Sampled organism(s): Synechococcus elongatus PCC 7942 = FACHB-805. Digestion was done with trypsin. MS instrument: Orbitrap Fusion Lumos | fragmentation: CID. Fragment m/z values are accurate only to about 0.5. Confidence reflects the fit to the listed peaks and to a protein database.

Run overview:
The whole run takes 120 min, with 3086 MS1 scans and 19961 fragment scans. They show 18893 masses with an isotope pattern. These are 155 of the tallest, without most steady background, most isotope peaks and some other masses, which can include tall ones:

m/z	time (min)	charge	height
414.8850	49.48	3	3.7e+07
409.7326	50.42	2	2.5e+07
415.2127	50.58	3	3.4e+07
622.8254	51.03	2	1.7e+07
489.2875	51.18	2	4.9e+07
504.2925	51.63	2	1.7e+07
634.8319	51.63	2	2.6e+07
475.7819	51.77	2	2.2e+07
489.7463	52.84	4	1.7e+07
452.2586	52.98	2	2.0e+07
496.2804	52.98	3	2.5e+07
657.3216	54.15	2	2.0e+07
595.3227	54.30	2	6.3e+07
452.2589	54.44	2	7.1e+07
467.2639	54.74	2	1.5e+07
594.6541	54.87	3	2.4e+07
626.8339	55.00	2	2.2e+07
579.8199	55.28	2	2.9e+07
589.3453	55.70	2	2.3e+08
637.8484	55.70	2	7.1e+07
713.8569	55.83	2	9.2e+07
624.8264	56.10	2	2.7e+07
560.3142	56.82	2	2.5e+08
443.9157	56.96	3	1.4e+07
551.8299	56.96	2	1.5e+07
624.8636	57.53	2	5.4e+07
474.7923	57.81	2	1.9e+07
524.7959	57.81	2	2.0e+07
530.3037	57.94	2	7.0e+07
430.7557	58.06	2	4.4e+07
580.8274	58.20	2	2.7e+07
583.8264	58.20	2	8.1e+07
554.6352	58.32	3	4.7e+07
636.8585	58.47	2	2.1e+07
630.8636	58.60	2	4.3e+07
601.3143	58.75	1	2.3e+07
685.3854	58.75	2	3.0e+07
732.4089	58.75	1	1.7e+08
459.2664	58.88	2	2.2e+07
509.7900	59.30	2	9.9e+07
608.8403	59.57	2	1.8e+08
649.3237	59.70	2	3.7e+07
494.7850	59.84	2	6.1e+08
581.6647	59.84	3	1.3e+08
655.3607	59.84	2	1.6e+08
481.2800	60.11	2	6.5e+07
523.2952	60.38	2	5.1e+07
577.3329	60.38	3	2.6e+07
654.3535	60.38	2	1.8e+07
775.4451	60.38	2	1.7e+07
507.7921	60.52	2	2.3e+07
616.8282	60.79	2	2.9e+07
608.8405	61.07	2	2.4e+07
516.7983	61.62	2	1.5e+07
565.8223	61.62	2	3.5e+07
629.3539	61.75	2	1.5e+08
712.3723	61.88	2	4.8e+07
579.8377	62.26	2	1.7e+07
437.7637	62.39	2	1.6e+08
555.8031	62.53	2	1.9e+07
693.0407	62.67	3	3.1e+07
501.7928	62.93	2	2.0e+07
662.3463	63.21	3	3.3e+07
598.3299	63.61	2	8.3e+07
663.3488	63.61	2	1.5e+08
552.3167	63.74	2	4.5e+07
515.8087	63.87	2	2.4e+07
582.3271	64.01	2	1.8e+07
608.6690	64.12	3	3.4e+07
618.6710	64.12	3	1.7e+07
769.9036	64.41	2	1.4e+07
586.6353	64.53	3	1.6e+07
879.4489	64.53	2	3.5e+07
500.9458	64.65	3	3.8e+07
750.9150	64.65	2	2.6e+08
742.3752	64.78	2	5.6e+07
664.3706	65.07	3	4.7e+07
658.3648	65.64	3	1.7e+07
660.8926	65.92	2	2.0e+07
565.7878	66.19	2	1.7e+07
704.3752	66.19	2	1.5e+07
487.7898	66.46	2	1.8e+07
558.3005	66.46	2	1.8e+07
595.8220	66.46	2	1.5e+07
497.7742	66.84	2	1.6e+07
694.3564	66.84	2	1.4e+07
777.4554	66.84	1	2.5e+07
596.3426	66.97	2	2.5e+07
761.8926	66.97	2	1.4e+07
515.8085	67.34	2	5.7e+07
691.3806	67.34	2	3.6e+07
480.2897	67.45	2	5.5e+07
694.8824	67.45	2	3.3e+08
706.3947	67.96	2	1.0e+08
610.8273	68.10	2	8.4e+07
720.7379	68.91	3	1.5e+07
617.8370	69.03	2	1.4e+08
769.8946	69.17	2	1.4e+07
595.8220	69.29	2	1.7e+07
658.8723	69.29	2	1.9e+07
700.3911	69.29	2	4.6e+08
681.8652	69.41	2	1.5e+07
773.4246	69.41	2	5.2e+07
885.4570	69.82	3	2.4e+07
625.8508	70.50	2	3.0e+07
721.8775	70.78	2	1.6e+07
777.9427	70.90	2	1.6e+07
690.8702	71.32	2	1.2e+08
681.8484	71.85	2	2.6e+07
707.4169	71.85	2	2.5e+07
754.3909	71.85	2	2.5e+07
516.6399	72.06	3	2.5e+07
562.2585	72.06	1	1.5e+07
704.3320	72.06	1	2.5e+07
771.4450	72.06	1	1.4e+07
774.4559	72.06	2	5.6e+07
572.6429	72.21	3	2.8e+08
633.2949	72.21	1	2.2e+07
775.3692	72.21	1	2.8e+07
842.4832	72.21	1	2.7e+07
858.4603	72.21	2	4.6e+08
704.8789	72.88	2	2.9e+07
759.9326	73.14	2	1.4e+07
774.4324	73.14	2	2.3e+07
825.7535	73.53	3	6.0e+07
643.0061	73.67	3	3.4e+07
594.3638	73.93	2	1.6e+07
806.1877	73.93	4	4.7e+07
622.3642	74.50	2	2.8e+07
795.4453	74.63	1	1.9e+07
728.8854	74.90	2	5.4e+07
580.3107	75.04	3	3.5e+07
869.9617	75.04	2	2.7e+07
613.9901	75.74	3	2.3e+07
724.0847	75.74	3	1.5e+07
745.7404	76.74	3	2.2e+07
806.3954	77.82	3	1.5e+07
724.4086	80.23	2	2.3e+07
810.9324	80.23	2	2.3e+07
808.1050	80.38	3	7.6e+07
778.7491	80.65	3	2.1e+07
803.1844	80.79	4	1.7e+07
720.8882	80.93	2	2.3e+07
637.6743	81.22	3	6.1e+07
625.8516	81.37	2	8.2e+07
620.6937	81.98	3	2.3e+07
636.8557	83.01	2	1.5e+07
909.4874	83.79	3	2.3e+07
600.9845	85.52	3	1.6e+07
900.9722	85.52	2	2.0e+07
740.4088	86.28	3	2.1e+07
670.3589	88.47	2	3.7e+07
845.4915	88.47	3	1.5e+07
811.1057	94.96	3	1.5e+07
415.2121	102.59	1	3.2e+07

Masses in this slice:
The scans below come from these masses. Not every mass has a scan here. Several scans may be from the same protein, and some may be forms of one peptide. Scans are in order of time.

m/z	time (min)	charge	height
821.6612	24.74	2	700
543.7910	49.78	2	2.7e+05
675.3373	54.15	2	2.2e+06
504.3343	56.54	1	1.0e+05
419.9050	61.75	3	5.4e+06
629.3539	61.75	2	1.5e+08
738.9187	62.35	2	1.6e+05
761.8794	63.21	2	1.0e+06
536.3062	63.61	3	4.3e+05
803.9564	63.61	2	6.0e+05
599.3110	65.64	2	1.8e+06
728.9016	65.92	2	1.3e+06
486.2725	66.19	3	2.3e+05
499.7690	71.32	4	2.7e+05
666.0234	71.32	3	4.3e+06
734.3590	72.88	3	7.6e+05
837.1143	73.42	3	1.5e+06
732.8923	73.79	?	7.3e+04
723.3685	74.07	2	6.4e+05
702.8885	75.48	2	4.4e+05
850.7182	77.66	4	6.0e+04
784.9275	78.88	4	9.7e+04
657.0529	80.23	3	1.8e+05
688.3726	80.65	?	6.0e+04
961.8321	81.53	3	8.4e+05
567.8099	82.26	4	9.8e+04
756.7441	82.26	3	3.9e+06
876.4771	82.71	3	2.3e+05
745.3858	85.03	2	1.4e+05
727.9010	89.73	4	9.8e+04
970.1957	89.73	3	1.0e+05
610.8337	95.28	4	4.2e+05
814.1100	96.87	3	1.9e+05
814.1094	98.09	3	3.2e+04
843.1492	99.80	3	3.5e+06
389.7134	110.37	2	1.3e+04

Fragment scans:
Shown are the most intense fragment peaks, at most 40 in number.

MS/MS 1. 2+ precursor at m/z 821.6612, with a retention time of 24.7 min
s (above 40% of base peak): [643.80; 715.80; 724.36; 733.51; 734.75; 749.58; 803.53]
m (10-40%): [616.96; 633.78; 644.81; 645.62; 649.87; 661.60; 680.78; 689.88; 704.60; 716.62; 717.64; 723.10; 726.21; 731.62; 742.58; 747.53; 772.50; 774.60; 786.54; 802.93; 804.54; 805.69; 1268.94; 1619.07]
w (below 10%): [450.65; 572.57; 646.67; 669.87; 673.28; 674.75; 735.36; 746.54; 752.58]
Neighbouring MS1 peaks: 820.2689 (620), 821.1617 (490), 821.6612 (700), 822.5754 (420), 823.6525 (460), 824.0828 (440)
Likeliest peptide: unidentified

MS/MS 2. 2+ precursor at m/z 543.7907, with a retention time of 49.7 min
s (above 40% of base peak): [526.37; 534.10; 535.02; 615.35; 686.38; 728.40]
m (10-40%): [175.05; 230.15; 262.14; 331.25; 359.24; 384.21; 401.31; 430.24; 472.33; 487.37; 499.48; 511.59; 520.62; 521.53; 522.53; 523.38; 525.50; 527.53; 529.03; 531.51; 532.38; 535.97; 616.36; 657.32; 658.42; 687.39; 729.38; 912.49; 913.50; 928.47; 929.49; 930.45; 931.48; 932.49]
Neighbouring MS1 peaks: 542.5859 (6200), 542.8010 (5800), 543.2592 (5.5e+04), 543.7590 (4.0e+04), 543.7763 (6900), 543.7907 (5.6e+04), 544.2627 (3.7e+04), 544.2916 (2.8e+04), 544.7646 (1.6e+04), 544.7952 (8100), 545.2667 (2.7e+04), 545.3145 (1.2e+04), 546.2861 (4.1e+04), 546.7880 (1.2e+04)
Likeliest peptide: [TMT6plex]-EAGQAPER
ID confidence: confident, 99%
Source protein: DUF4336 domain-containing protein (Synpcc7942_0024, Q31SB3)
Peak labels: {"535.02": "prec-H2O++", "686.38": "b5+", "728.40": "y7+", "615.35": "b4+", "912.49": "b7+", "384.21": "y3-NH3+", "359.24": "b1+", "687.39": "b5+ isotope", "657.32": "y6+", "913.50": "b7+ isotope", "472.33": "y4+", "430.24": "b2+", "175.05": "y1+", "729.38": "y7+ isotope", "401.31": "y3+", "331.25": "a1+", "487.37": "b3+", "616.36": "b4+ isotope"}

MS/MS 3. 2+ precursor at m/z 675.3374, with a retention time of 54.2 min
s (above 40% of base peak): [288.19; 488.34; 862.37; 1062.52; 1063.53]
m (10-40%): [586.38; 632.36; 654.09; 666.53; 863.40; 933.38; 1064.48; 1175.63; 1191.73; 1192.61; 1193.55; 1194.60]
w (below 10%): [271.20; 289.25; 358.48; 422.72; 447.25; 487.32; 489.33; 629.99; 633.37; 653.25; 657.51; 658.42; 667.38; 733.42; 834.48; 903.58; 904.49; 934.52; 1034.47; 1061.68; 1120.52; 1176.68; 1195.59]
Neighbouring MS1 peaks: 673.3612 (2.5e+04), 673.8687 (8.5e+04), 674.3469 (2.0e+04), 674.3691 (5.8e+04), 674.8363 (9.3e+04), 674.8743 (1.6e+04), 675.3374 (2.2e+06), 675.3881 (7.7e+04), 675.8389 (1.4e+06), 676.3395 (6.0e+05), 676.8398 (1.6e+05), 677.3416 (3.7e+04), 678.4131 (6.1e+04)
Likeliest peptide: [TMT6plex]-GC[Carbamidomethyl]GQTEAEIR
ID confidence: confident, 99%
Source protein: Signal recognition particle protein (ffh, Q55311)
Peak labels: {"1062.52": "b8+", "288.19": "y2+", "862.37": "b6+", "488.34": "y4+", "1063.53": "y9+", "666.53": "prec-H2O++", "1064.48": "y9+ isotope", "933.38": "b7+", "863.40": "b6+ isotope", "632.36": "b4+", "1175.63": "b9+", "903.58": "y8+", "1176.68": "b9+ isotope", "733.42": "b5+", "271.20": "y2-NH3+", "934.52": "b7+ isotope", "1034.47": "a8+", "489.33": "y4+ isotope", "834.48": "a6+", "447.25": "b2+", "633.37": "b4+ isotope", "904.49": "y8+ isotope"}

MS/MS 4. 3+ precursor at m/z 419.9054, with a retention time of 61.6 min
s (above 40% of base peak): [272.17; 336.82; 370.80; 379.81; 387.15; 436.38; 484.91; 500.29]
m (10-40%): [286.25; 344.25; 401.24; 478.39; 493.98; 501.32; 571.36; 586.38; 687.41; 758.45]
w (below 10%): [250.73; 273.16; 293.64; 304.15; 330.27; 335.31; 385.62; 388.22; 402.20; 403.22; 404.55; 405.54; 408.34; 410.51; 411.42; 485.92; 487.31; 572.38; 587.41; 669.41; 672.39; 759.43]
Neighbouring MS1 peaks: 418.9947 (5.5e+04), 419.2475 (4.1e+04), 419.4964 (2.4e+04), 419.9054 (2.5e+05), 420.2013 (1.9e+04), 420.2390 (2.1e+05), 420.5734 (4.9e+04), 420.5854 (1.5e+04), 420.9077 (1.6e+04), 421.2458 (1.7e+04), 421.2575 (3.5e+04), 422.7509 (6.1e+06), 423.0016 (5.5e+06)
Likeliest peptide: [TMT6plex]-EAGVTALDPR
ID confidence: confident, 99%
Source protein: Phosphoribulokinase (Synpcc7942_0977, Q31PL2)
Peak labels: {"484.91": "b8-H2O++", "370.80": "b6-H2O++", "272.17": "y2+", "436.38": "b7++", "500.29": "y4+", "379.81": "b6++", "336.82": "y6++", "387.15": "y3+", "586.38": "b4+", "344.25": "b5++", "571.36": "y5+", "493.98": "b8++", "286.25": "y5++", "758.45": "b6+", "501.32": "y4+ isotope", "687.41": "b5+", "335.31": "b5-H2O++", "587.41": "b4+ isotope", "487.31": "b3+", "388.22": "y3+ isotope", "672.39": "y6+", "669.41": "b5-H2O+", "572.38": "y5+ isotope", "250.73": "y4++", "759.43": "b6+ isotope"}

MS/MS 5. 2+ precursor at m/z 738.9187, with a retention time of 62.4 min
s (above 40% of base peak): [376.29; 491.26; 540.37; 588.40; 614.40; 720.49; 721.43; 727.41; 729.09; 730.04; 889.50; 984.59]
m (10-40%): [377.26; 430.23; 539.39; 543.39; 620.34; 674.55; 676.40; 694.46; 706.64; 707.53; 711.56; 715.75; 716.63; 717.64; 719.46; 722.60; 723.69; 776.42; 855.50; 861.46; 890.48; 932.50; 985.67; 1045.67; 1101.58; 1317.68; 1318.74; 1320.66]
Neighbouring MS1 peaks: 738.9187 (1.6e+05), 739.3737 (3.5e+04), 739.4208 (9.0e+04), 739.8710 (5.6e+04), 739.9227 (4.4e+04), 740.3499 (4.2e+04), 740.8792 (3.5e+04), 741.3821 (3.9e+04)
Likeliest peptide: [TMT6plex]-SSSEVGIPDK[TMT6plex]
ID confidence: confident, 99%
Source protein: PDZ/DHR/GLGF (Synpcc7942_1101, Q31P88)
Peak labels: {"588.40": "y3+", "376.29": "y1+ or a2+", "491.26": "b3+ or y2+", "889.50": "b7+", "620.34": "b4+", "776.42": "b6+", "1101.58": "b9+", "719.46": "b5+", "890.48": "b7+ isotope"}

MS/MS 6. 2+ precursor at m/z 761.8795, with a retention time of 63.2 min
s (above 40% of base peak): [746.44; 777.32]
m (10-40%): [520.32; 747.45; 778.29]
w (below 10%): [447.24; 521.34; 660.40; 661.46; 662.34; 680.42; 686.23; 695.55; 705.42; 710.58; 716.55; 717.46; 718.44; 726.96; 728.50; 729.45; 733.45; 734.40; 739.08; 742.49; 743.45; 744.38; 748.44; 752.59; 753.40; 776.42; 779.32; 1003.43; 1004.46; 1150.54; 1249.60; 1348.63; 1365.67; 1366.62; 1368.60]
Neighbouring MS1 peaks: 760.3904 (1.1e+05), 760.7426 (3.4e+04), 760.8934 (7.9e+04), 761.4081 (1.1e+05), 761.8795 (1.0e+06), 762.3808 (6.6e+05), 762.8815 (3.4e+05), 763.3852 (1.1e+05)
Likeliest peptide: [TMT6plex]-GC[Carbamidomethyl]SQDPEFVVR
ID confidence: confident, 99%
Source protein: PBS lyase HEAT-like repeat (Synpcc7942_2325, Q31KR4)
Peak labels: {"746.44": "y6+", "777.32": "b5+", "747.45": "y6+ isotope", "778.29": "b5+ isotope", "520.32": "y4+", "1003.43": "b7+", "662.34": "b4+", "1348.63": "b10+", "729.45": "y6-NH3+", "1004.46": "b7+ isotope", "1150.54": "b8+", "521.34": "y4+ isotope", "447.24": "b2+", "1249.60": "b9+"}

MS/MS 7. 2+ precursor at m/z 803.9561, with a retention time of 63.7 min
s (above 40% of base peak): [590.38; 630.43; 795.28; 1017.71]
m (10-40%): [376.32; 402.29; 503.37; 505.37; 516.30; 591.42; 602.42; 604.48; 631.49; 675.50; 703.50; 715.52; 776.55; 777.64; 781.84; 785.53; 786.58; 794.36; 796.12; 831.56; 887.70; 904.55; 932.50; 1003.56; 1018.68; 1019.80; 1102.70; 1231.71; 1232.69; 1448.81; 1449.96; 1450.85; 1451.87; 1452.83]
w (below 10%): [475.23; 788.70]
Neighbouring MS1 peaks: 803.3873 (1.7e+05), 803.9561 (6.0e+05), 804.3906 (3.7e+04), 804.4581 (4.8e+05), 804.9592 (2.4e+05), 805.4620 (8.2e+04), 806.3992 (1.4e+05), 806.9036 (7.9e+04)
Likeliest peptide: [TMT6plex]-SASDLQTAVEK[TMT6plex]
ID confidence: confident, 99%
Source protein: PDZ/DHR/GLGF (Synpcc7942_1101, Q31P88)
Peak labels: {"590.38": "b4+", "1017.71": "y7+", "795.28": "prec-H2O++", "776.55": "y5+", "376.32": "y1+", "1018.68": "y7+ isotope", "505.37": "y2+", "675.50": "y4+", "591.42": "b4+ isotope", "831.56": "b6+", "1231.71": "b10+", "604.48": "y3+", "703.50": "b5+", "1003.56": "b8+", "1102.70": "b9+", "932.50": "b7+", "904.55": "y6+", "777.64": "y5+ isotope", "1232.69": "b10+ isotope", "475.23": "b3+"}

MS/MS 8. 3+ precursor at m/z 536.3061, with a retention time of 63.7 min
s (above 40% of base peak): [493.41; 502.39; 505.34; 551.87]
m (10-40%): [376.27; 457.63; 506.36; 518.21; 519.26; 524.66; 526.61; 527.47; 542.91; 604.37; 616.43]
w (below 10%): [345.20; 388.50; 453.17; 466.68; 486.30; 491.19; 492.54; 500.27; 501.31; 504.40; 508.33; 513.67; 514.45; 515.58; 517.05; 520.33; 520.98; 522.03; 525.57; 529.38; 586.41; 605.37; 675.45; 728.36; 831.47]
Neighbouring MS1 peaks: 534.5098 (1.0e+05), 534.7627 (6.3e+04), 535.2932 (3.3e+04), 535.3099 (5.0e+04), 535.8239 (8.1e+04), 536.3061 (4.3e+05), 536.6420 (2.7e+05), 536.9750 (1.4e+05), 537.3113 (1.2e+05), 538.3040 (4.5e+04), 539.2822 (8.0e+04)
Same neutral mass as scan 7, in a different charge state and at about the same time. Shared peaks include scan 7's b6+, y1+, y2+, y3+ and y4+.
Likeliest peptide: [TMT6plex]-SASDLQTAVEK[TMT6plex]
ID confidence: confident, 99%
Source protein: PDZ/DHR/GLGF (Synpcc7942_1101, Q31P88)
Peak labels: {"493.41": "b8-H2O++", "505.34": "y2+", "551.87": "b9++", "502.39": "b8++", "604.37": "y3+", "376.27": "y1+", "616.43": "b10++", "506.36": "y2+ isotope", "542.91": "b9-H2O++", "466.68": "b7++", "586.41": "y3-H2O+", "453.17": "y6++", "605.37": "y3+ isotope", "675.45": "y4+", "831.47": "b6+"}

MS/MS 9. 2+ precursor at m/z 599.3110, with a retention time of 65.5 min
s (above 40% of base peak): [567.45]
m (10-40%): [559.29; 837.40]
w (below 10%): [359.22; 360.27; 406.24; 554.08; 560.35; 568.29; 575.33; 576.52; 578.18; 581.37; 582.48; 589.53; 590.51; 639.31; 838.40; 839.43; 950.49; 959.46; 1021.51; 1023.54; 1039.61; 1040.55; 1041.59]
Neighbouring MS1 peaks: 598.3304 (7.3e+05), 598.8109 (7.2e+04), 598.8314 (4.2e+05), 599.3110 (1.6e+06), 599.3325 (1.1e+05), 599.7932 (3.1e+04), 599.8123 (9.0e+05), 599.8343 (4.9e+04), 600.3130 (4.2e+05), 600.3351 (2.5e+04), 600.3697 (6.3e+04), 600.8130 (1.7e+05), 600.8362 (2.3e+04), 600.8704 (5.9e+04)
Likeliest peptide: [TMT6plex]-M[Oxidation]FDALAER
ID confidence: fairly confident, 90%
Source protein: Signal recognition particle protein (ffh, Q55311)
Peak labels: {"559.29": "y5+", "639.31": "b3+", "560.35": "y5+ isotope", "1023.54": "b7+"}

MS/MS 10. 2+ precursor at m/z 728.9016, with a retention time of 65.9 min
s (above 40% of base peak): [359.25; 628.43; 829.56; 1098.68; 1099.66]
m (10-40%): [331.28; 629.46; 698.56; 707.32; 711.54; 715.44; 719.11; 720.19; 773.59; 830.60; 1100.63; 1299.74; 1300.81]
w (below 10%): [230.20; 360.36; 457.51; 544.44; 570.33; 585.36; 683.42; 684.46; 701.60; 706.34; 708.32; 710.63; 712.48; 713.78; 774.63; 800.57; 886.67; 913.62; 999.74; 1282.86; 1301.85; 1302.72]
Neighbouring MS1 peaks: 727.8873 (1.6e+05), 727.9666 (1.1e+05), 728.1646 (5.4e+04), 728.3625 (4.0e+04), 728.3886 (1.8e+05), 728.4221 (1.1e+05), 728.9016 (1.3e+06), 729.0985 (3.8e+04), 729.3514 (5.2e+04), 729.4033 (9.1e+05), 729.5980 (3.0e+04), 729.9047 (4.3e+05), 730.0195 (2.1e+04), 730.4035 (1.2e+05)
Likeliest peptide: [TMT6plex]-EPGDTALGQALR
ID confidence: confident, 99%
Source protein: Thymidylate kinase (tmk, Q31S44)
Peak labels: {"1098.68": "y11+", "829.56": "y8+", "628.43": "b4+", "359.25": "y3+ or b1+", "1099.66": "y11+ isotope", "830.60": "y8+ isotope", "720.19": "prec-H2O++", "331.28": "a1+", "629.46": "b4+ isotope", "711.54": "b5-H2O+ or y7-NH3+", "913.62": "b7+", "544.44": "y5+", "800.57": "b6+", "1282.86": "b11+", "710.63": "y7-H2O+", "701.60": "a5+"}

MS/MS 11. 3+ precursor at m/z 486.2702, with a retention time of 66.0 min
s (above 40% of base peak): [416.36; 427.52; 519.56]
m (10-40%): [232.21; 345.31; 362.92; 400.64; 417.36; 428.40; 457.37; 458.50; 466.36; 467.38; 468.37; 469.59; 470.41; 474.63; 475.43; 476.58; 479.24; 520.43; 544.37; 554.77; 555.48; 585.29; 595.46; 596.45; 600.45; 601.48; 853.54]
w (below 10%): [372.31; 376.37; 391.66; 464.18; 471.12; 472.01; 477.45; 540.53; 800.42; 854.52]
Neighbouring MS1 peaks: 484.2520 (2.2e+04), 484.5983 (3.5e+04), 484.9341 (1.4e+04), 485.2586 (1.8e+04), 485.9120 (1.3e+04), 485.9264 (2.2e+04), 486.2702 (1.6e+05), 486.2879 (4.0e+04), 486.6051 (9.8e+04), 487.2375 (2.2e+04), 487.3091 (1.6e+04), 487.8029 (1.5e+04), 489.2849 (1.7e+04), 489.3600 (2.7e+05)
Likeliest peptide: [TMT6plex]-EPGDTALGQALR
ID confidence: tentative, 60%
Source protein: Thymidylate kinase (tmk, Q31S44), if the peptide is right
Peak labels: {"457.37": "b7++", "544.37": "y5+", "585.29": "b10++", "400.64": "b6++", "800.42": "b6+"}

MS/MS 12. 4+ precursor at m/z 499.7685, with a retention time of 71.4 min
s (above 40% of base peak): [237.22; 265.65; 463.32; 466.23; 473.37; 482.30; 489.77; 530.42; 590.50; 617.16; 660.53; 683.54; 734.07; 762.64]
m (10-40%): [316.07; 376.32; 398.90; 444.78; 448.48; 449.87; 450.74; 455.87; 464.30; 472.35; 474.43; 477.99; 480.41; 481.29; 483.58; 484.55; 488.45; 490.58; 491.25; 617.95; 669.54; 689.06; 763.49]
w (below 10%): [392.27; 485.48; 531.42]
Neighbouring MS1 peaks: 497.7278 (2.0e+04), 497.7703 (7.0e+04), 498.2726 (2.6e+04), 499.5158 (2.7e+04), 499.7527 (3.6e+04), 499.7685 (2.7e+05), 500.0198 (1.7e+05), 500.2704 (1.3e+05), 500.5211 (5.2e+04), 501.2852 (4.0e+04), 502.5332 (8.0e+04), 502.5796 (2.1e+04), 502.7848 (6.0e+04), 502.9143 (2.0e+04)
Likeliest peptide: [TMT6plex]-RFSIDDSEWTGPK[TMT6plex]
ID confidence: confident, 99%
Source protein: CobW C-terminal domain-containing protein (Synpcc7942_0956, Q31PN3)
Peak labels: {"473.37": "y2+", "734.07": "b10++", "683.54": "b9++", "762.64": "b11++", "590.50": "b8++", "530.42": "y3+", "482.30": "b6++", "376.32": "y1+", "474.43": "y2+ isotope", "689.06": "y10++", "531.42": "y3+ isotope"}

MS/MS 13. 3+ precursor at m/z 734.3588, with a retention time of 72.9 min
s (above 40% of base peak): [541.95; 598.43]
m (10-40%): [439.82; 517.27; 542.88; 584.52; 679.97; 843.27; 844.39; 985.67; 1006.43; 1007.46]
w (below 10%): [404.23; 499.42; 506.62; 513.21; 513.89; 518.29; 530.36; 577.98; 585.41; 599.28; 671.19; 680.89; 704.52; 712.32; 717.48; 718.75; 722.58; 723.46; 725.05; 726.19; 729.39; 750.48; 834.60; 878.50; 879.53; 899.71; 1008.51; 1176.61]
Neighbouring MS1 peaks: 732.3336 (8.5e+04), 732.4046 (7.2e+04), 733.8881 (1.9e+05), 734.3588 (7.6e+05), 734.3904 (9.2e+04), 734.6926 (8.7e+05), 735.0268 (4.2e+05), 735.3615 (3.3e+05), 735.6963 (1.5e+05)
Likeliest peptide: [TMT6plex]-YHGYQFGIYNPDLGDGR
ID confidence: confident, 99%
Source protein: Protein nucleotidyltransferase YdiU (ydiU, Q8KPU0)
Peak labels: {"541.95": "b7++", "598.43": "b8++", "679.97": "b9++", "1006.43": "y9+", "843.27": "y8+ or b12++", "517.27": "y5+", "439.82": "b5++", "985.67": "b15++", "717.48": "y13-H2O++", "518.29": "y5+ isotope", "712.32": "y7-NH3+", "513.21": "b6++", "1176.61": "y11+", "878.50": "b5+", "899.71": "b13++", "729.39": "y7+", "879.53": "b5+ isotope", "404.23": "y4+", "530.36": "b2+", "750.48": "b4+"}

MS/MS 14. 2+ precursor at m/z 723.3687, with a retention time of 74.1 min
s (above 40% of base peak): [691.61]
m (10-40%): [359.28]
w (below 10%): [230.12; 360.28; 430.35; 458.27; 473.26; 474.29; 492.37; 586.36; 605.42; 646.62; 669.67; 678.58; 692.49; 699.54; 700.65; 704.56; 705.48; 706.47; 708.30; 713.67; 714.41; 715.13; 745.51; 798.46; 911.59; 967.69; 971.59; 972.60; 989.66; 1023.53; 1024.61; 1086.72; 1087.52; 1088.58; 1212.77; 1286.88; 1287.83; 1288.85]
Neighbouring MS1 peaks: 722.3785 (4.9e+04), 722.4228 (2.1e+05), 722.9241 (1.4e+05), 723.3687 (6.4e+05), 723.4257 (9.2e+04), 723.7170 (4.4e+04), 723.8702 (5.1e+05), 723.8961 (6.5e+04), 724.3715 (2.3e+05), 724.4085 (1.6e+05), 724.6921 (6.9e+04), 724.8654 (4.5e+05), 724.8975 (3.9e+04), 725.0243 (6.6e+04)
Likeliest peptide: [TMT6plex]-AETFM[Oxidation]FN[Deamidated]ALR
ID confidence: tentative, 55%
Source protein: Pyruvate/2-oxoglutarate dehydrogenase complex dehydrogenase (E1) component (Synpcc7942_0143, Q31RZ4), if the peptide is right
Peak labels: {"359.28": "y3+", "1087.52": "b7+", "1088.58": "b7+ isotope", "714.41": "prec-H2O++", "458.27": "y7++", "360.28": "y3+ isotope"}

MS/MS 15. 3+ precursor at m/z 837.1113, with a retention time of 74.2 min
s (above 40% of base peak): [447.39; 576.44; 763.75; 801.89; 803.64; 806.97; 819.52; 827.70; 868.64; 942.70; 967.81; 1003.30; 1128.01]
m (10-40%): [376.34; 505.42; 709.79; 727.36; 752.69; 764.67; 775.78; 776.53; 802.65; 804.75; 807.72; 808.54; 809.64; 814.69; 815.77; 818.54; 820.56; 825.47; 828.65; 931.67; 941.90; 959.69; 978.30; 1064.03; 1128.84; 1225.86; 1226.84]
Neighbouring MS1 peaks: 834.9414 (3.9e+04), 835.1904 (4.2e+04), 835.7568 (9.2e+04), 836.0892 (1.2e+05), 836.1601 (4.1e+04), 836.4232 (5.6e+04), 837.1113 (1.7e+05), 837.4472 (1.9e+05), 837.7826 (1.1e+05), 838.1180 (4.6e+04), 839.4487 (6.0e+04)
Likeliest peptide: [TMT6plex]-NQTTGTVFGGGSDVGVNLAEK[TMT6plex]
ID confidence: fairly confident, 90%
Source protein: Phosphate-binding protein (Synpcc7942_2444, Q31KE5)
Peak labels: {"967.81": "b18++", "803.64": "y5+", "1003.30": "b19++", "576.44": "y3+", "505.42": "y2+", "804.75": "y5+ isotope", "931.67": "b7+", "959.69": "y7+", "775.78": "b14++", "376.34": "y1+"}

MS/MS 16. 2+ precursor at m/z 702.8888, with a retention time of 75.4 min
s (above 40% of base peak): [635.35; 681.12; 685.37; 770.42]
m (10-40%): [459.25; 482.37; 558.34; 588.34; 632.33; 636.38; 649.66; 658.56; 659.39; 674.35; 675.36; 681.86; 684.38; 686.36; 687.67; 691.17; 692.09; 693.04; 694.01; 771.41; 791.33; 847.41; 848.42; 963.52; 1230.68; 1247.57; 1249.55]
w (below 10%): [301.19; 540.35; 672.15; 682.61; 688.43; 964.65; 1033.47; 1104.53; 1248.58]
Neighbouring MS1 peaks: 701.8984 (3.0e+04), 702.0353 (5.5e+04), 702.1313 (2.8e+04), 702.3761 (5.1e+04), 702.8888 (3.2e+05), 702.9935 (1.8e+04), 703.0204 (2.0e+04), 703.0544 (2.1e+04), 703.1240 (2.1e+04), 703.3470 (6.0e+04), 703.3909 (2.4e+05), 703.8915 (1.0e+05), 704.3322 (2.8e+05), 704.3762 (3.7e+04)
Likeliest peptide: [TMT6plex]-AASVPDFLAER
ID confidence: confident, 99%
Source protein: Glycolate oxidase subunit GlcE (Synpcc7942_1718, Q31MH1)
Peak labels: {"635.35": "y5+", "770.42": "b6+", "558.34": "b4+", "636.38": "y5+ isotope", "694.01": "prec-H2O++", "771.41": "b6+ isotope", "847.41": "y7+", "459.25": "b3+", "848.42": "y7+ isotope", "1230.68": "b10+", "1033.47": "y9+", "540.35": "b4-H2O+", "301.19": "b1+", "1104.53": "y10+"}

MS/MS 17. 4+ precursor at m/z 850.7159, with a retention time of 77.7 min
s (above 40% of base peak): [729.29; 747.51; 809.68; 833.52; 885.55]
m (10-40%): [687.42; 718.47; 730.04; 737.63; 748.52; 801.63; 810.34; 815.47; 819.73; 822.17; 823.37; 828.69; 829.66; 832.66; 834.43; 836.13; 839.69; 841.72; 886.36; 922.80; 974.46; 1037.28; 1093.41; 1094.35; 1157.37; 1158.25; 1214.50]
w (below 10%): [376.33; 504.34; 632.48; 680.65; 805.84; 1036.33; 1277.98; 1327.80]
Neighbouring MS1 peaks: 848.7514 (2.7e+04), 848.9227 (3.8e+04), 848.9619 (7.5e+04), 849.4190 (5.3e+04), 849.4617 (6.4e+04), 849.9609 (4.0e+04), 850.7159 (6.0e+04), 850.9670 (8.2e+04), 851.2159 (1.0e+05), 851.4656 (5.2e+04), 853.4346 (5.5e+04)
Likeliest peptide: [TMT6plex]-SQSANPVHPNVLQQIDNIQIQVN[Deamidated]QQK[TMT6plex]
ID confidence: tentative, 55%
Lower-ranked matches: [TMT6plex]-SQSAN[Deamidated]PVHPNVLQQIDNIQIQVNQQK[TMT6plex] (doubtful, 25%)
Same sequence; the site is what is uncertain.
Source protein: YlqD protein (Synpcc7942_0919, Q31PS0), if the peptide is right
Peak labels, taking the likeliest candidate: {"729.29": "y4-H2O+", "747.51": "y4+", "1093.41": "b18++", "1157.37": "b19++", "748.52": "y4+ isotope", "836.13": "y12++", "974.46": "y6+", "737.63": "b12++", "801.63": "b13++", "504.34": "y2+", "1277.98": "b21++", "632.48": "y3+", "376.33": "y1+"}

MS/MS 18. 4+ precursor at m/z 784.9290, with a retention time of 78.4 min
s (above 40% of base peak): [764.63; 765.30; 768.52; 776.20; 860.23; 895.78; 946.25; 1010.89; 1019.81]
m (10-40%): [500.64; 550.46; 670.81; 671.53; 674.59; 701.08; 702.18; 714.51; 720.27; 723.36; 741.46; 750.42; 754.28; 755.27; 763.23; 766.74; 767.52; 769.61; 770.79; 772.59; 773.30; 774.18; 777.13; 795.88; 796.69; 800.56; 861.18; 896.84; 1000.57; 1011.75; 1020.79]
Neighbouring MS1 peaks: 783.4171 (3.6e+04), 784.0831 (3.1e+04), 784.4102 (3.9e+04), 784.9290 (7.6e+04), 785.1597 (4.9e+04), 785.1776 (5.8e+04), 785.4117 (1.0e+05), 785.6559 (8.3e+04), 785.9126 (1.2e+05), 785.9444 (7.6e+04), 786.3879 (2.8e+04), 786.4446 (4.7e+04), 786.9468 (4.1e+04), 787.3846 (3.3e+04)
Likeliest peptide: [TMT6plex]-ALGETVAEVM[Oxidation]TAQPLTIAADRPLPEAAR
ID confidence: fairly confident, 90%
Source protein: CBS (SEM0025, Q8GJL5)
Peak labels: {"860.23": "y16++", "895.78": "y17++", "946.25": "y18++", "1019.81": "y19++", "800.56": "b6+", "1000.57": "b8+", "795.88": "y15++"}

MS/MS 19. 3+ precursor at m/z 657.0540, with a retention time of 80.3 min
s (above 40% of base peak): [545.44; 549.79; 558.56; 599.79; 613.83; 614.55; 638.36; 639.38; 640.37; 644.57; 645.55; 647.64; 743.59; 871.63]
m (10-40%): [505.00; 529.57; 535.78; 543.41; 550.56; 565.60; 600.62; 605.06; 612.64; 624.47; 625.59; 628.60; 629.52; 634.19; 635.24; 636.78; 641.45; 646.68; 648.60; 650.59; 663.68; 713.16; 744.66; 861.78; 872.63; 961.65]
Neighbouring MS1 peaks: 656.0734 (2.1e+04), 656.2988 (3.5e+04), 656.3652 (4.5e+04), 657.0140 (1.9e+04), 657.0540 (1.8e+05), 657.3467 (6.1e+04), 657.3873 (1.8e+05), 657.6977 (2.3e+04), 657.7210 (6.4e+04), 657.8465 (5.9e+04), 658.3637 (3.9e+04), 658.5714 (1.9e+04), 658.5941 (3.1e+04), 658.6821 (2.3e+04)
Likeliest peptide: [TMT6plex]-LFVLSGDHQVVGVITR
ID confidence: fairly confident, 90%
Source protein: CBS (SEM0025, Q8GJL5)
Peak labels: {"644.57": "y6+", "613.83": "b9++", "743.59": "y7+", "549.79": "b8++", "545.44": "y5+", "871.63": "y8+", "961.65": "b7+", "744.66": "y7+ isotope", "713.16": "b11++", "505.00": "y9++", "663.68": "b10++", "872.63": "y8+ isotope"}

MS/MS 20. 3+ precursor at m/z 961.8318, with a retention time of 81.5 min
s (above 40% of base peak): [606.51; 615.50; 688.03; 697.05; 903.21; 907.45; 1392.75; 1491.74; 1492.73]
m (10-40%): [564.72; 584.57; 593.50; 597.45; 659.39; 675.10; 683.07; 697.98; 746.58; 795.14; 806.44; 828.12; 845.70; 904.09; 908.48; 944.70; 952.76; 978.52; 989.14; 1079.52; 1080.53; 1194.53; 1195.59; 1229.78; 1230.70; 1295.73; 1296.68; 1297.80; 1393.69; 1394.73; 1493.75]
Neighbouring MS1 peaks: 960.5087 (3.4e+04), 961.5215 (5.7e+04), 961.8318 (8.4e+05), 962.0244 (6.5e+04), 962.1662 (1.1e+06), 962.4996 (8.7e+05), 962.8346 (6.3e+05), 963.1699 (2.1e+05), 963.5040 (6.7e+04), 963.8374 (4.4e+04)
Likeliest peptide: [TMT6plex]-DRGEIVQTTYPVTDTATFNAWLR
ID confidence: confident, 99%
Source protein: Twitching motility protein (Synpcc7942_2349, Q31KP0)
Peak labels: {"697.05": "b10++", "1491.74": "y13+", "903.21": "b14++", "1492.73": "y13+ isotope", "1392.75": "b10+", "615.50": "b9++", "907.45": "y7+", "1079.52": "y9+", "795.14": "b12++", "1295.73": "y11+", "1296.68": "y11+ isotope", "1393.69": "b10+ isotope", "746.58": "y13++", "828.12": "y14++", "944.70": "b15-H2O++", "1194.53": "y10+", "1080.53": "y9+ isotope", "978.52": "y8+", "659.39": "y5+", "908.48": "y7+ isotope", "989.14": "b16++", "806.44": "y6+", "1229.78": "b9+", "845.70": "b13++", "564.72": "b8++", "1195.59": "y10+ isotope", "1230.70": "b9+ isotope"}

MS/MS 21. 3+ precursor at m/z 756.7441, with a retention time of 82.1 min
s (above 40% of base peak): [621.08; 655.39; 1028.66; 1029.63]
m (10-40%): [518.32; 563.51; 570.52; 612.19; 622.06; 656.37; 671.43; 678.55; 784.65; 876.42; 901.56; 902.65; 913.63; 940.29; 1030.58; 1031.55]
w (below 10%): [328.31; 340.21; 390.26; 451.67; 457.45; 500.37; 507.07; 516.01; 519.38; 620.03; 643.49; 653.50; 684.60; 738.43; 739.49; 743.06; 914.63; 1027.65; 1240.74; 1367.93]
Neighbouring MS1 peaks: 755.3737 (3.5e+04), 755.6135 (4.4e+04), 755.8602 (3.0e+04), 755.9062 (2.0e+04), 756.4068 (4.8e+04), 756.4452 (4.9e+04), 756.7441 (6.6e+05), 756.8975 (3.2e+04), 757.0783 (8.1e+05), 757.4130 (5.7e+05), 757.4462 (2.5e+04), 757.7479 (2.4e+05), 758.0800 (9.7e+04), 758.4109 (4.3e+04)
Likeliest peptide: [TMT6plex]-NIITIEDPIEFVHQSQR
ID confidence: confident, 99%
Source protein: Twitching motility protein (Synpcc7942_2349, Q31KP0)
Peak labels: {"621.08": "y10++", "1028.66": "b7+", "655.39": "y5+", "1029.63": "b7+ isotope", "563.51": "b8++ or y9-H2O++", "901.56": "y7+", "913.63": "b6+", "518.32": "y4+", "671.43": "b4+", "940.29": "b14++", "678.55": "y11++", "570.52": "b3+", "656.37": "y5+ isotope", "876.42": "b13++", "784.65": "b5+", "902.65": "y7+ isotope", "390.26": "y3+", "743.06": "y12++", "914.63": "b6+ isotope", "457.45": "b2+", "643.49": "a4+", "516.01": "y8++", "1240.74": "y10+", "653.50": "b4-H2O+", "328.31": "y5++", "519.38": "y4+ isotope", "620.03": "b9++", "684.60": "b10++", "1367.93": "b10+", "500.37": "y4-H2O+"}

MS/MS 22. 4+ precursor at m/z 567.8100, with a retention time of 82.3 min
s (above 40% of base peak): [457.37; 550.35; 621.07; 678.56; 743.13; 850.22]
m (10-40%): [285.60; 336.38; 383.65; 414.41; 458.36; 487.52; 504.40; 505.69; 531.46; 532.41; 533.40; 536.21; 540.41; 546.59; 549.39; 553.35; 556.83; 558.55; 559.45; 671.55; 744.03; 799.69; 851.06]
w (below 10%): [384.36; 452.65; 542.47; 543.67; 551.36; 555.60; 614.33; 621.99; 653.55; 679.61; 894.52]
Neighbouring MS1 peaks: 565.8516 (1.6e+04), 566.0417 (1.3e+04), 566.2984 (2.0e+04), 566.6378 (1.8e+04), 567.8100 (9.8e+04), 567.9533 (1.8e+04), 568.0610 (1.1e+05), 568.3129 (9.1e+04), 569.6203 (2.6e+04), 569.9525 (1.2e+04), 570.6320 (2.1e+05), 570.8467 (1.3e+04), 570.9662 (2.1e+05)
Same neutral mass as scan 21, at another charge and at about the same time. The peaks in common include scan 21's b2+, b4+, y10++, y11++ and y12++.
Likeliest peptide: [TMT6plex]-NIITIEDPIEFVHQSQR
ID confidence: fairly confident, 90%
Source protein: Twitching motility protein (Synpcc7942_2349, Q31KP0)
Peak labels: {"743.13": "y12++", "850.22": "y14++", "457.37": "b2+", "678.56": "y11++", "621.07": "y10++", "799.69": "y13++", "553.35": "b3-NH3+", "671.55": "b4+", "414.41": "y10+++", "458.36": "b2+ isotope", "542.47": "a3+"}

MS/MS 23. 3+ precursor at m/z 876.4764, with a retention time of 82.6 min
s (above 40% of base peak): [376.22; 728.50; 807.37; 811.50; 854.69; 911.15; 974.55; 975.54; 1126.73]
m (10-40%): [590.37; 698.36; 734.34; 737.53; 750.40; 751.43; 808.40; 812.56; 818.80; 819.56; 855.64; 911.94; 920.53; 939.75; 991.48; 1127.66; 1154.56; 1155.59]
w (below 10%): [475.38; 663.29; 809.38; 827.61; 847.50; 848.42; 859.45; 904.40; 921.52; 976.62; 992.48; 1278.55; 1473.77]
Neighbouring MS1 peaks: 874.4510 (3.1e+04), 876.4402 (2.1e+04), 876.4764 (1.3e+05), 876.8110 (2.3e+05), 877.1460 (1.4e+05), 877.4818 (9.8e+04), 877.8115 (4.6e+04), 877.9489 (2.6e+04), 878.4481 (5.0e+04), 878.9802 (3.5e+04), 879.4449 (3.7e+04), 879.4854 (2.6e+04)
Likeliest peptide: [TMT6plex]-QGAVILYPTDSVYAIGC[Carbamidomethyl]DVK[TMT6plex]
ID confidence: confident, 99%
Source protein: Translation factor SUA5 (Synpcc7942_2350, Q31KN9)
Peak labels: {"807.37": "y5+", "974.55": "b7+", "854.69": "b14++", "911.15": "b15++", "1126.73": "b19++", "811.50": "b6+", "975.54": "b7+ isotope", "728.50": "y11++", "376.22": "y1+", "750.40": "y4+", "808.40": "y5+ isotope", "939.75": "b16++", "920.53": "y6+", "812.56": "b6+ isotope", "1154.56": "y8+", "751.43": "y4+ isotope", "590.37": "y3+", "698.36": "b5+", "991.48": "y7+", "737.53": "b12++", "827.61": "y13++", "475.38": "y2+", "921.52": "y6+ isotope", "992.48": "y7+ isotope", "1473.77": "b12+"}

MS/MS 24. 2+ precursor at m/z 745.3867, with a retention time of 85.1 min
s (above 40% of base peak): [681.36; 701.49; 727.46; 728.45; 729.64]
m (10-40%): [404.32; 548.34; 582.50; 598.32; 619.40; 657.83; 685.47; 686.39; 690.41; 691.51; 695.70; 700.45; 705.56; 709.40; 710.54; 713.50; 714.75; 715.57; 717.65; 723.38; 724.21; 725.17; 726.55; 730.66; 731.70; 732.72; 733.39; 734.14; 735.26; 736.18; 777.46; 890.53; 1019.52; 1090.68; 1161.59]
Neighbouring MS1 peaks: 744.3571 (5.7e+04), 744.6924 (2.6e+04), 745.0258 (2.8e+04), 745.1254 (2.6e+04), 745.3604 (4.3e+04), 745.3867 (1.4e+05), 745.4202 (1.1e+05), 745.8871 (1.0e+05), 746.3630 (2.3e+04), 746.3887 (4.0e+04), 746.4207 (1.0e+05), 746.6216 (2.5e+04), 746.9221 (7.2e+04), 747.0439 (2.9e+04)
Likeliest peptide: TGGIAAELSAAIMER
ID confidence: confident, 99%
Source protein: Pyruvate/2-oxoglutarate dehydrogenase complex dehydrogenase (E1) component (Synpcc7942_0143, Q31RZ4)
Peak labels: {"777.46": "y7+", "890.53": "y8+", "713.50": "b8+", "690.41": "y6+", "1019.52": "y9+", "619.40": "y5+", "1090.68": "y10+", "1161.59": "y11+", "548.34": "y4+"}

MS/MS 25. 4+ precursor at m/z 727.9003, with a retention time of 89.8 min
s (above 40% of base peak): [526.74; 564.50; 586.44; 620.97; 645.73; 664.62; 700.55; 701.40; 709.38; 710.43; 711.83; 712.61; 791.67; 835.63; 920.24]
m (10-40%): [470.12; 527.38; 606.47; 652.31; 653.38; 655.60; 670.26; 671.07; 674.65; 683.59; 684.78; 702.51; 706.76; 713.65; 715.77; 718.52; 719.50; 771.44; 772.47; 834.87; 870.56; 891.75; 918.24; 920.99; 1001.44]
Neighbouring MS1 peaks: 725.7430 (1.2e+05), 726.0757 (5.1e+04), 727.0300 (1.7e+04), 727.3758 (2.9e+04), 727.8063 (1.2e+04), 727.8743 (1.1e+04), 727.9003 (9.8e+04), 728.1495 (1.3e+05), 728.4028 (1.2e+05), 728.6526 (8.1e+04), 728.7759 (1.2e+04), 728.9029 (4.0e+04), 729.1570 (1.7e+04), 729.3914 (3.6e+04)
Likeliest peptide: [TMT6plex]-QTAVAAVSLGLSIEQPITQADPWQR
ID confidence: confident, 99%
Source protein: Probable septum site-determining protein MinC (minC, Q31LN8)
Peak labels: {"920.24": "y16++", "664.62": "b12++", "791.67": "y13++", "701.40": "y5+", "586.44": "y4+", "700.55": "b5+", "655.60": "b12-H2O++", "870.56": "b7+", "772.47": "y6+", "891.75": "y15++", "771.44": "b6+", "702.51": "y5+ isotope", "834.87": "y14++", "1001.44": "y8+"}

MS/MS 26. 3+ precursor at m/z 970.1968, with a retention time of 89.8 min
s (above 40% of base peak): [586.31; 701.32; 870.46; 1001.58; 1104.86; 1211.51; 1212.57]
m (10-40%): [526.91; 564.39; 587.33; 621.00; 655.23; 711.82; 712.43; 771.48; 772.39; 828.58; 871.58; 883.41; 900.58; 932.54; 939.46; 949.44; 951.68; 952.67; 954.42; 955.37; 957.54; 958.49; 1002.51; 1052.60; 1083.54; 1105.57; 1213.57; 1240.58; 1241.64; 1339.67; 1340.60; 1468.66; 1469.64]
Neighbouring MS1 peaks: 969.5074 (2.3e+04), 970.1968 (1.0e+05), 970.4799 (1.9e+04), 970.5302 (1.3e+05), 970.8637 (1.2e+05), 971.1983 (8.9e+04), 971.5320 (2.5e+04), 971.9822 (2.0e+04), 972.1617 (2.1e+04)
The same neutral mass as scan 25, in a different charge state and at about the same time. The peaks in common include scan 25's b6+, b7+, y4+, y5+, y6+ and y8+.
Likeliest peptide: [TMT6plex]-QTAVAAVSLGLSIEQPITQADPWQR
ID confidence: confident, 99%
Source protein: Probable septum site-determining protein MinC (minC, Q31LN8)
Peak labels: {"586.31": "y4+", "1211.51": "y10+", "870.46": "b7+", "701.32": "y5+", "1001.58": "y8+", "1212.57": "y10+ isotope", "564.39": "b10++", "772.39": "y6+", "587.33": "y4+ isotope", "871.58": "b7+ isotope", "939.46": "b8-H2O+", "1339.67": "y11+", "883.41": "y7-NH3+", "1052.60": "b9-H2O+", "957.54": "b8+", "621.00": "b11++", "1002.51": "y8+ isotope", "1105.57": "y20++", "771.48": "b6+", "1340.60": "y11+ isotope", "1468.66": "y12+", "1469.64": "y12+ isotope", "954.42": "b17++"}

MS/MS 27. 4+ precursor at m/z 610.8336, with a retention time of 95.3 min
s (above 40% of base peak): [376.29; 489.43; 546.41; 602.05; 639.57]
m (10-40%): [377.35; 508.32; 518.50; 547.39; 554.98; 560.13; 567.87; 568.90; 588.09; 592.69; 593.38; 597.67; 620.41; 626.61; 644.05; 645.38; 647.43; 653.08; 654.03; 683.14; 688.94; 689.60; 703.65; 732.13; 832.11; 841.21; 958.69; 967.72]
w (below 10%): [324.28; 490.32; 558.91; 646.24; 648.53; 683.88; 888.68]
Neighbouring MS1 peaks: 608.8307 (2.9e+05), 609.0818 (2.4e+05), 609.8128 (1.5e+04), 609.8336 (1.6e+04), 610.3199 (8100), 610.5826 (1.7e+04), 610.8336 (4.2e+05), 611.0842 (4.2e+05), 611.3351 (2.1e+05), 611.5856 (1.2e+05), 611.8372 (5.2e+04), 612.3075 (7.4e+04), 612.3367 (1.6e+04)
Likeliest peptide: [TMT6plex]-DYPGSNN[Deamidated]GTGLFQVLTGLK[TMT6plex]
ID confidence: leaning, 70%
Lower-ranked matches: [TMT6plex]-DYPGSN[Deamidated]NGTGLFQVLTGLK[TMT6plex] (doubtful, 15%)
Source protein: Phosphoribulokinase (Synpcc7942_0977, Q31PL2)
Peak labels, taking the likeliest candidate: {"376.29": "y1+", "546.41": "y3+", "489.43": "y2+", "832.11": "b14-H2O++", "568.90": "b9++", "647.43": "y4+", "653.08": "y10++", "732.13": "y12++", "547.39": "y3+ isotope", "508.32": "b2+", "567.87": "y8++", "841.21": "b14++", "377.35": "y1+ isotope", "644.05": "y10-H2O++", "703.65": "y11++", "324.28": "y4++", "888.68": "b15-H2O++", "648.53": "y4+ isotope"}

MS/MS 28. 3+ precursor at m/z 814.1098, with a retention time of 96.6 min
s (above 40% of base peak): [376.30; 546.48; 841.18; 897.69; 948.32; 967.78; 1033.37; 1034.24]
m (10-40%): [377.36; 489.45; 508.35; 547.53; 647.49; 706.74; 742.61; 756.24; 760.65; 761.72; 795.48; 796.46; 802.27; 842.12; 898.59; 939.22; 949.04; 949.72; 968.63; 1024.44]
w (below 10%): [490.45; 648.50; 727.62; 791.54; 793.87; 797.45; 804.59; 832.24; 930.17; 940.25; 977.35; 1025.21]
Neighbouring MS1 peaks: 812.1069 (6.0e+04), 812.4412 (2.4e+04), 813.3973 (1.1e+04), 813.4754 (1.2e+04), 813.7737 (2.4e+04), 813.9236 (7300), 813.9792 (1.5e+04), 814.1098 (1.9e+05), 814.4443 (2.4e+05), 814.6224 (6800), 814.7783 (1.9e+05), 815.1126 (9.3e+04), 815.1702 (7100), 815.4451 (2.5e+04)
Likeliest peptide: [TMT6plex]-DYPGSNN[Deamidated]GTGLFQVLTGLK[TMT6plex]
ID confidence: leaning, 65%
Lower-ranked matches: [TMT6plex]-DYPGSN[Deamidated]NGTGLFQVLTGLK[TMT6plex] (doubtful, 10%); [TMT6plex]-DYPGSNNGTGLFQ[Deamidated]VLTGLK[TMT6plex] (doubtful, 5%)
Same sequence; the site is what is uncertain.
Source protein: Phosphoribulokinase (Synpcc7942_0977, Q31PL2)
Peak labels, taking the likeliest candidate: {"948.32": "b16++", "1033.37": "b18++", "841.18": "b14++", "546.48": "y3+", "376.30": "y1+", "897.69": "b15++", "489.45": "y2+", "647.49": "y4+", "939.22": "b16-H2O++", "547.53": "y3+ isotope", "760.65": "y5+", "377.36": "y1+ isotope", "508.35": "b2+", "742.61": "y5-H2O+", "648.50": "y4+ isotope", "727.62": "b12++", "791.54": "b13++", "832.24": "b14-H2O++", "490.45": "y2+ isotope"}

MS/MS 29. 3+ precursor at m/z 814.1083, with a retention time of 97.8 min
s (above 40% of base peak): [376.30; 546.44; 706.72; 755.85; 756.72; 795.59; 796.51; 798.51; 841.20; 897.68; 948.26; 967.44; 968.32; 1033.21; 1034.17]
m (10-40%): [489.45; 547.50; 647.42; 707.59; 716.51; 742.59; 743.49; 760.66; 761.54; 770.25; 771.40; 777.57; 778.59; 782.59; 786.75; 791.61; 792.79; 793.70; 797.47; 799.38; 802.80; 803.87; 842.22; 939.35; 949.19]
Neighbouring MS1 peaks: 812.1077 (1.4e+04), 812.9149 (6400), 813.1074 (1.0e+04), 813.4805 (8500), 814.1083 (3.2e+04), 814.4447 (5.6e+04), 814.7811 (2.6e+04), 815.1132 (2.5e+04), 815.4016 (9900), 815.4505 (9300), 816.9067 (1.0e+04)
Likeliest peptide: [TMT6plex]-DYPGSNN[Deamidated]GTGLFQVLTGLK[TMT6plex]
ID confidence: leaning, 70%
Lower-ranked matches: [TMT6plex]-DYPGSN[Deamidated]NGTGLFQVLTGLK[TMT6plex] (doubtful, 15%)
Same sequence; the site is what is uncertain.
Source protein: Phosphoribulokinase (Synpcc7942_0977, Q31PL2)
Peak labels, taking the likeliest candidate: {"546.44": "y3+", "1033.21": "b18++", "948.26": "b16++", "841.20": "b14++", "376.30": "y1+", "967.44": "y17++ or b17-H2O++", "897.68": "b15++", "647.42": "y4+", "489.45": "y2+", "760.66": "y5+", "791.61": "b13++", "547.50": "y3+ isotope", "742.59": "y5-H2O+", "782.59": "b13-H2O++"}

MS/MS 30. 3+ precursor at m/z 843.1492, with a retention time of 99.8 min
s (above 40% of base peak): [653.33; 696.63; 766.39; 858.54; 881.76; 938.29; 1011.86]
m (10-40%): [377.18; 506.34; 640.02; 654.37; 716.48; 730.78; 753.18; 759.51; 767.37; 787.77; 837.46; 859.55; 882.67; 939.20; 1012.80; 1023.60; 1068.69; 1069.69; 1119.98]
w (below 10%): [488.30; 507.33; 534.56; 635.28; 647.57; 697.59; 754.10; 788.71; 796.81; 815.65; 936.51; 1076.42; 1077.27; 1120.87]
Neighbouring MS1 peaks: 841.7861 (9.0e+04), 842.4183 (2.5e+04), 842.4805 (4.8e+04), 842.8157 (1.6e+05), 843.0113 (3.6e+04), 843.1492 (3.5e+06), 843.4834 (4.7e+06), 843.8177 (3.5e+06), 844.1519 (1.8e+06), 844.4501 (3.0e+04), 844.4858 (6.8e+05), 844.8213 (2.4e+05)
Likeliest peptide: [TMT6plex]-TTQAQVPLPLILSVALFESDR
ID confidence: confident, 99%
Source protein: CobW C-terminal domain-containing protein (Synpcc7942_0956, Q31PN3)
Peak labels: {"881.76": "b15++", "938.29": "b16++", "858.54": "b6+", "696.63": "b11++", "653.33": "y5+", "1011.86": "b17++", "766.39": "y6+", "753.18": "b12++", "787.77": "b13-H2O++", "1068.69": "b8+", "506.34": "y4+", "859.55": "b6+ isotope", "837.46": "y7+", "767.37": "y6+ isotope", "1119.98": "b19++", "1069.69": "b8+ isotope", "1023.60": "y9+", "377.18": "y3+", "654.37": "y5+ isotope", "759.51": "b5+", "730.78": "y13++", "640.02": "b10++", "1076.42": "b18++", "796.81": "b13++", "936.51": "y8+", "635.28": "y5-H2O+", "507.33": "y4+ isotope", "488.30": "y4-H2O+"}

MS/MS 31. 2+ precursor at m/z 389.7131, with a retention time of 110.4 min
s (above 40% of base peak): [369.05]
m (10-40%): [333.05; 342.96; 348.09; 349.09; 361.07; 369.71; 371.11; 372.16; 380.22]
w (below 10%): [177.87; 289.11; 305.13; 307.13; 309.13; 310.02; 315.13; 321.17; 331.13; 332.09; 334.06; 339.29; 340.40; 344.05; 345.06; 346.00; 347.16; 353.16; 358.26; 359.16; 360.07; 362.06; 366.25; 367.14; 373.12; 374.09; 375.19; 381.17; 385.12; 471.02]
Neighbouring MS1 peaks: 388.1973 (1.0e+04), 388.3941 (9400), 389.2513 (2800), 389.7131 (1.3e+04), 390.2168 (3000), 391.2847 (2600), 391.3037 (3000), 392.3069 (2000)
Likeliest peptide: no reliable match

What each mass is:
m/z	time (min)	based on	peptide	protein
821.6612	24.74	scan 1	unassigned	-
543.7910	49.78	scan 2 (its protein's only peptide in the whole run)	[TMT6plex]-EAGQAPER	DUF4336 domain-containing protein (Q31SB3) (rests on one peptide)
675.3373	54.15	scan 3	[TMT6plex]-GC[Carbamidomethyl]GQTEAEIR	ffh
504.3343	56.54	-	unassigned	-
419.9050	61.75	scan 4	[TMT6plex]-EAGVTALDPR	Phosphoribulokinase (Q31PL2)
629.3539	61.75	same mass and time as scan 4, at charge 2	[TMT6plex]-EAGVTALDPR	Phosphoribulokinase (Q31PL2)
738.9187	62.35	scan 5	[TMT6plex]-SSSEVGIPDK[TMT6plex]	PDZ/DHR/GLGF (Q31P88)
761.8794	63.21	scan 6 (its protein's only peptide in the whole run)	[TMT6plex]-GC[Carbamidomethyl]SQDPEFVVR	PBS lyase HEAT-like repeat (Q31KR4) (rests on one peptide)
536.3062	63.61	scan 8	[TMT6plex]-SASDLQTAVEK[TMT6plex]	PDZ/DHR/GLGF (Q31P88)
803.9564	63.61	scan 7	[TMT6plex]-SASDLQTAVEK[TMT6plex]	PDZ/DHR/GLGF (Q31P88)
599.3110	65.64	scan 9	[TMT6plex]-M[Oxidation]FDALAER	ffh
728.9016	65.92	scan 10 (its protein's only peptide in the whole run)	[TMT6plex]-EPGDTALGQALR	tmk (rests on one peptide)
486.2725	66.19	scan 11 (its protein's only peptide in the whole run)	[TMT6plex]-EPGDTALGQALR (uncertain)	tmk, if the peptide is right (rests on one peptide)
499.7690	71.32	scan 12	[TMT6plex]-RFSIDDSEWTGPK[TMT6plex]	CobW C-terminal domain-containing protein (Q31PN3)
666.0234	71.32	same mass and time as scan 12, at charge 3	[TMT6plex]-RFSIDDSEWTGPK[TMT6plex]	CobW C-terminal domain-containing protein (Q31PN3)
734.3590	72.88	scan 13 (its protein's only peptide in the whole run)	[TMT6plex]-YHGYQFGIYNPDLGDGR	ydiU (rests on one peptide)
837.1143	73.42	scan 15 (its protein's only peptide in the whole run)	[TMT6plex]-NQTTGTVFGGGSDVGVNLAEK[TMT6plex]	Phosphate-binding protein (Q31KE5) (rests on one peptide)
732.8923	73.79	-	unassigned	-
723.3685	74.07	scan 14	[TMT6plex]-AETFM[Oxidation]FN[Deamidated]ALR (uncertain)	Pyruvate/2-oxoglutarate dehydrogenase complex dehydrogenase (E1) component (Q31RZ4), if the peptide is right
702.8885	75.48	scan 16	[TMT6plex]-AASVPDFLAER	Glycolate oxidase subunit GlcE (Q31MH1)
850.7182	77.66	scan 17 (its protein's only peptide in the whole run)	[TMT6plex]-SQSANPVHPNVLQQIDNIQIQVN[Deamidated]QQK[TMT6plex] (uncertain)	YlqD protein (Q31PS0), if the peptide is right (rests on one peptide)
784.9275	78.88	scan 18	[TMT6plex]-ALGETVAEVM[Oxidation]TAQPLTIAADRPLPEAAR	CBS (Q8GJL5)
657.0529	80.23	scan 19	[TMT6plex]-LFVLSGDHQVVGVITR	CBS (Q8GJL5)
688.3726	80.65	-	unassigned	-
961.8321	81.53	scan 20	[TMT6plex]-DRGEIVQTTYPVTDTATFNAWLR	Twitching motility protein (Q31KP0)
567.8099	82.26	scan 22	[TMT6plex]-NIITIEDPIEFVHQSQR	Twitching motility protein (Q31KP0)
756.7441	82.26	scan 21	[TMT6plex]-NIITIEDPIEFVHQSQR	Twitching motility protein (Q31KP0)
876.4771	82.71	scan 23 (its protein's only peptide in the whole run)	[TMT6plex]-QGAVILYPTDSVYAIGC[Carbamidomethyl]DVK[TMT6plex]	Translation factor SUA5 (Q31KN9) (rests on one peptide)
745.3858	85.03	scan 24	TGGIAAELSAAIMER	Pyruvate/2-oxoglutarate dehydrogenase complex dehydrogenase (E1) component (Q31RZ4)
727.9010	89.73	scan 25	[TMT6plex]-QTAVAAVSLGLSIEQPITQADPWQR	minC
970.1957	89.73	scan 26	[TMT6plex]-QTAVAAVSLGLSIEQPITQADPWQR	minC
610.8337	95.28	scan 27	[TMT6plex]-DYPGSNN[Deamidated]GTGLFQVLTGLK[TMT6plex] (uncertain)	Phosphoribulokinase (Q31PL2)
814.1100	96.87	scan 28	[TMT6plex]-DYPGSNN[Deamidated]GTGLFQVLTGLK[TMT6plex] (site uncertain)	Phosphoribulokinase (Q31PL2)
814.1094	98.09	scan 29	[TMT6plex]-DYPGSNN[Deamidated]GTGLFQVLTGLK[TMT6plex] (site uncertain)	Phosphoribulokinase (Q31PL2)
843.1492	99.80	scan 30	[TMT6plex]-TTQAQVPLPLILSVALFESDR	CobW C-terminal domain-containing protein (Q31PN3)
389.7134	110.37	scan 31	unassigned	-

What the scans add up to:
- Scans 3 and 9: 2 peptides of Signal recognition particle protein (ffh, Q55311). These scans cover residues 1-8 and 405-414 of its 485 residues.
- Scans 4, 27, 28 and 29: 2 peptides of Phosphoribulokinase (Synpcc7942_0977, Q31PL2). These scans cover residues 54-63 and 296-314 of its 333 residues.
- Scans 5, 7 and 8: 2 peptides of PDZ/DHR/GLGF (Synpcc7942_1101, Q31P88). These scans cover residues 203-212 and 343-353 of its 385 residues.
- Scans 12 and 30: 2 peptides of CobW C-terminal domain-containing protein (Synpcc7942_0956, Q31PN3). These scans cover residues 197-217 and 331-343 of its 380 residues.
- Scans 18 and 19: 2 peptides of CBS (SEM0025, Q8GJL5). These scans cover residues 91-118 and 128-143 of its 154 residues.
- Scans 20, 21 and 22: 2 peptides of Twitching motility protein (Synpcc7942_2349, Q31KP0). These scans cover residues 76-98 and 199-215 of its 397 residues.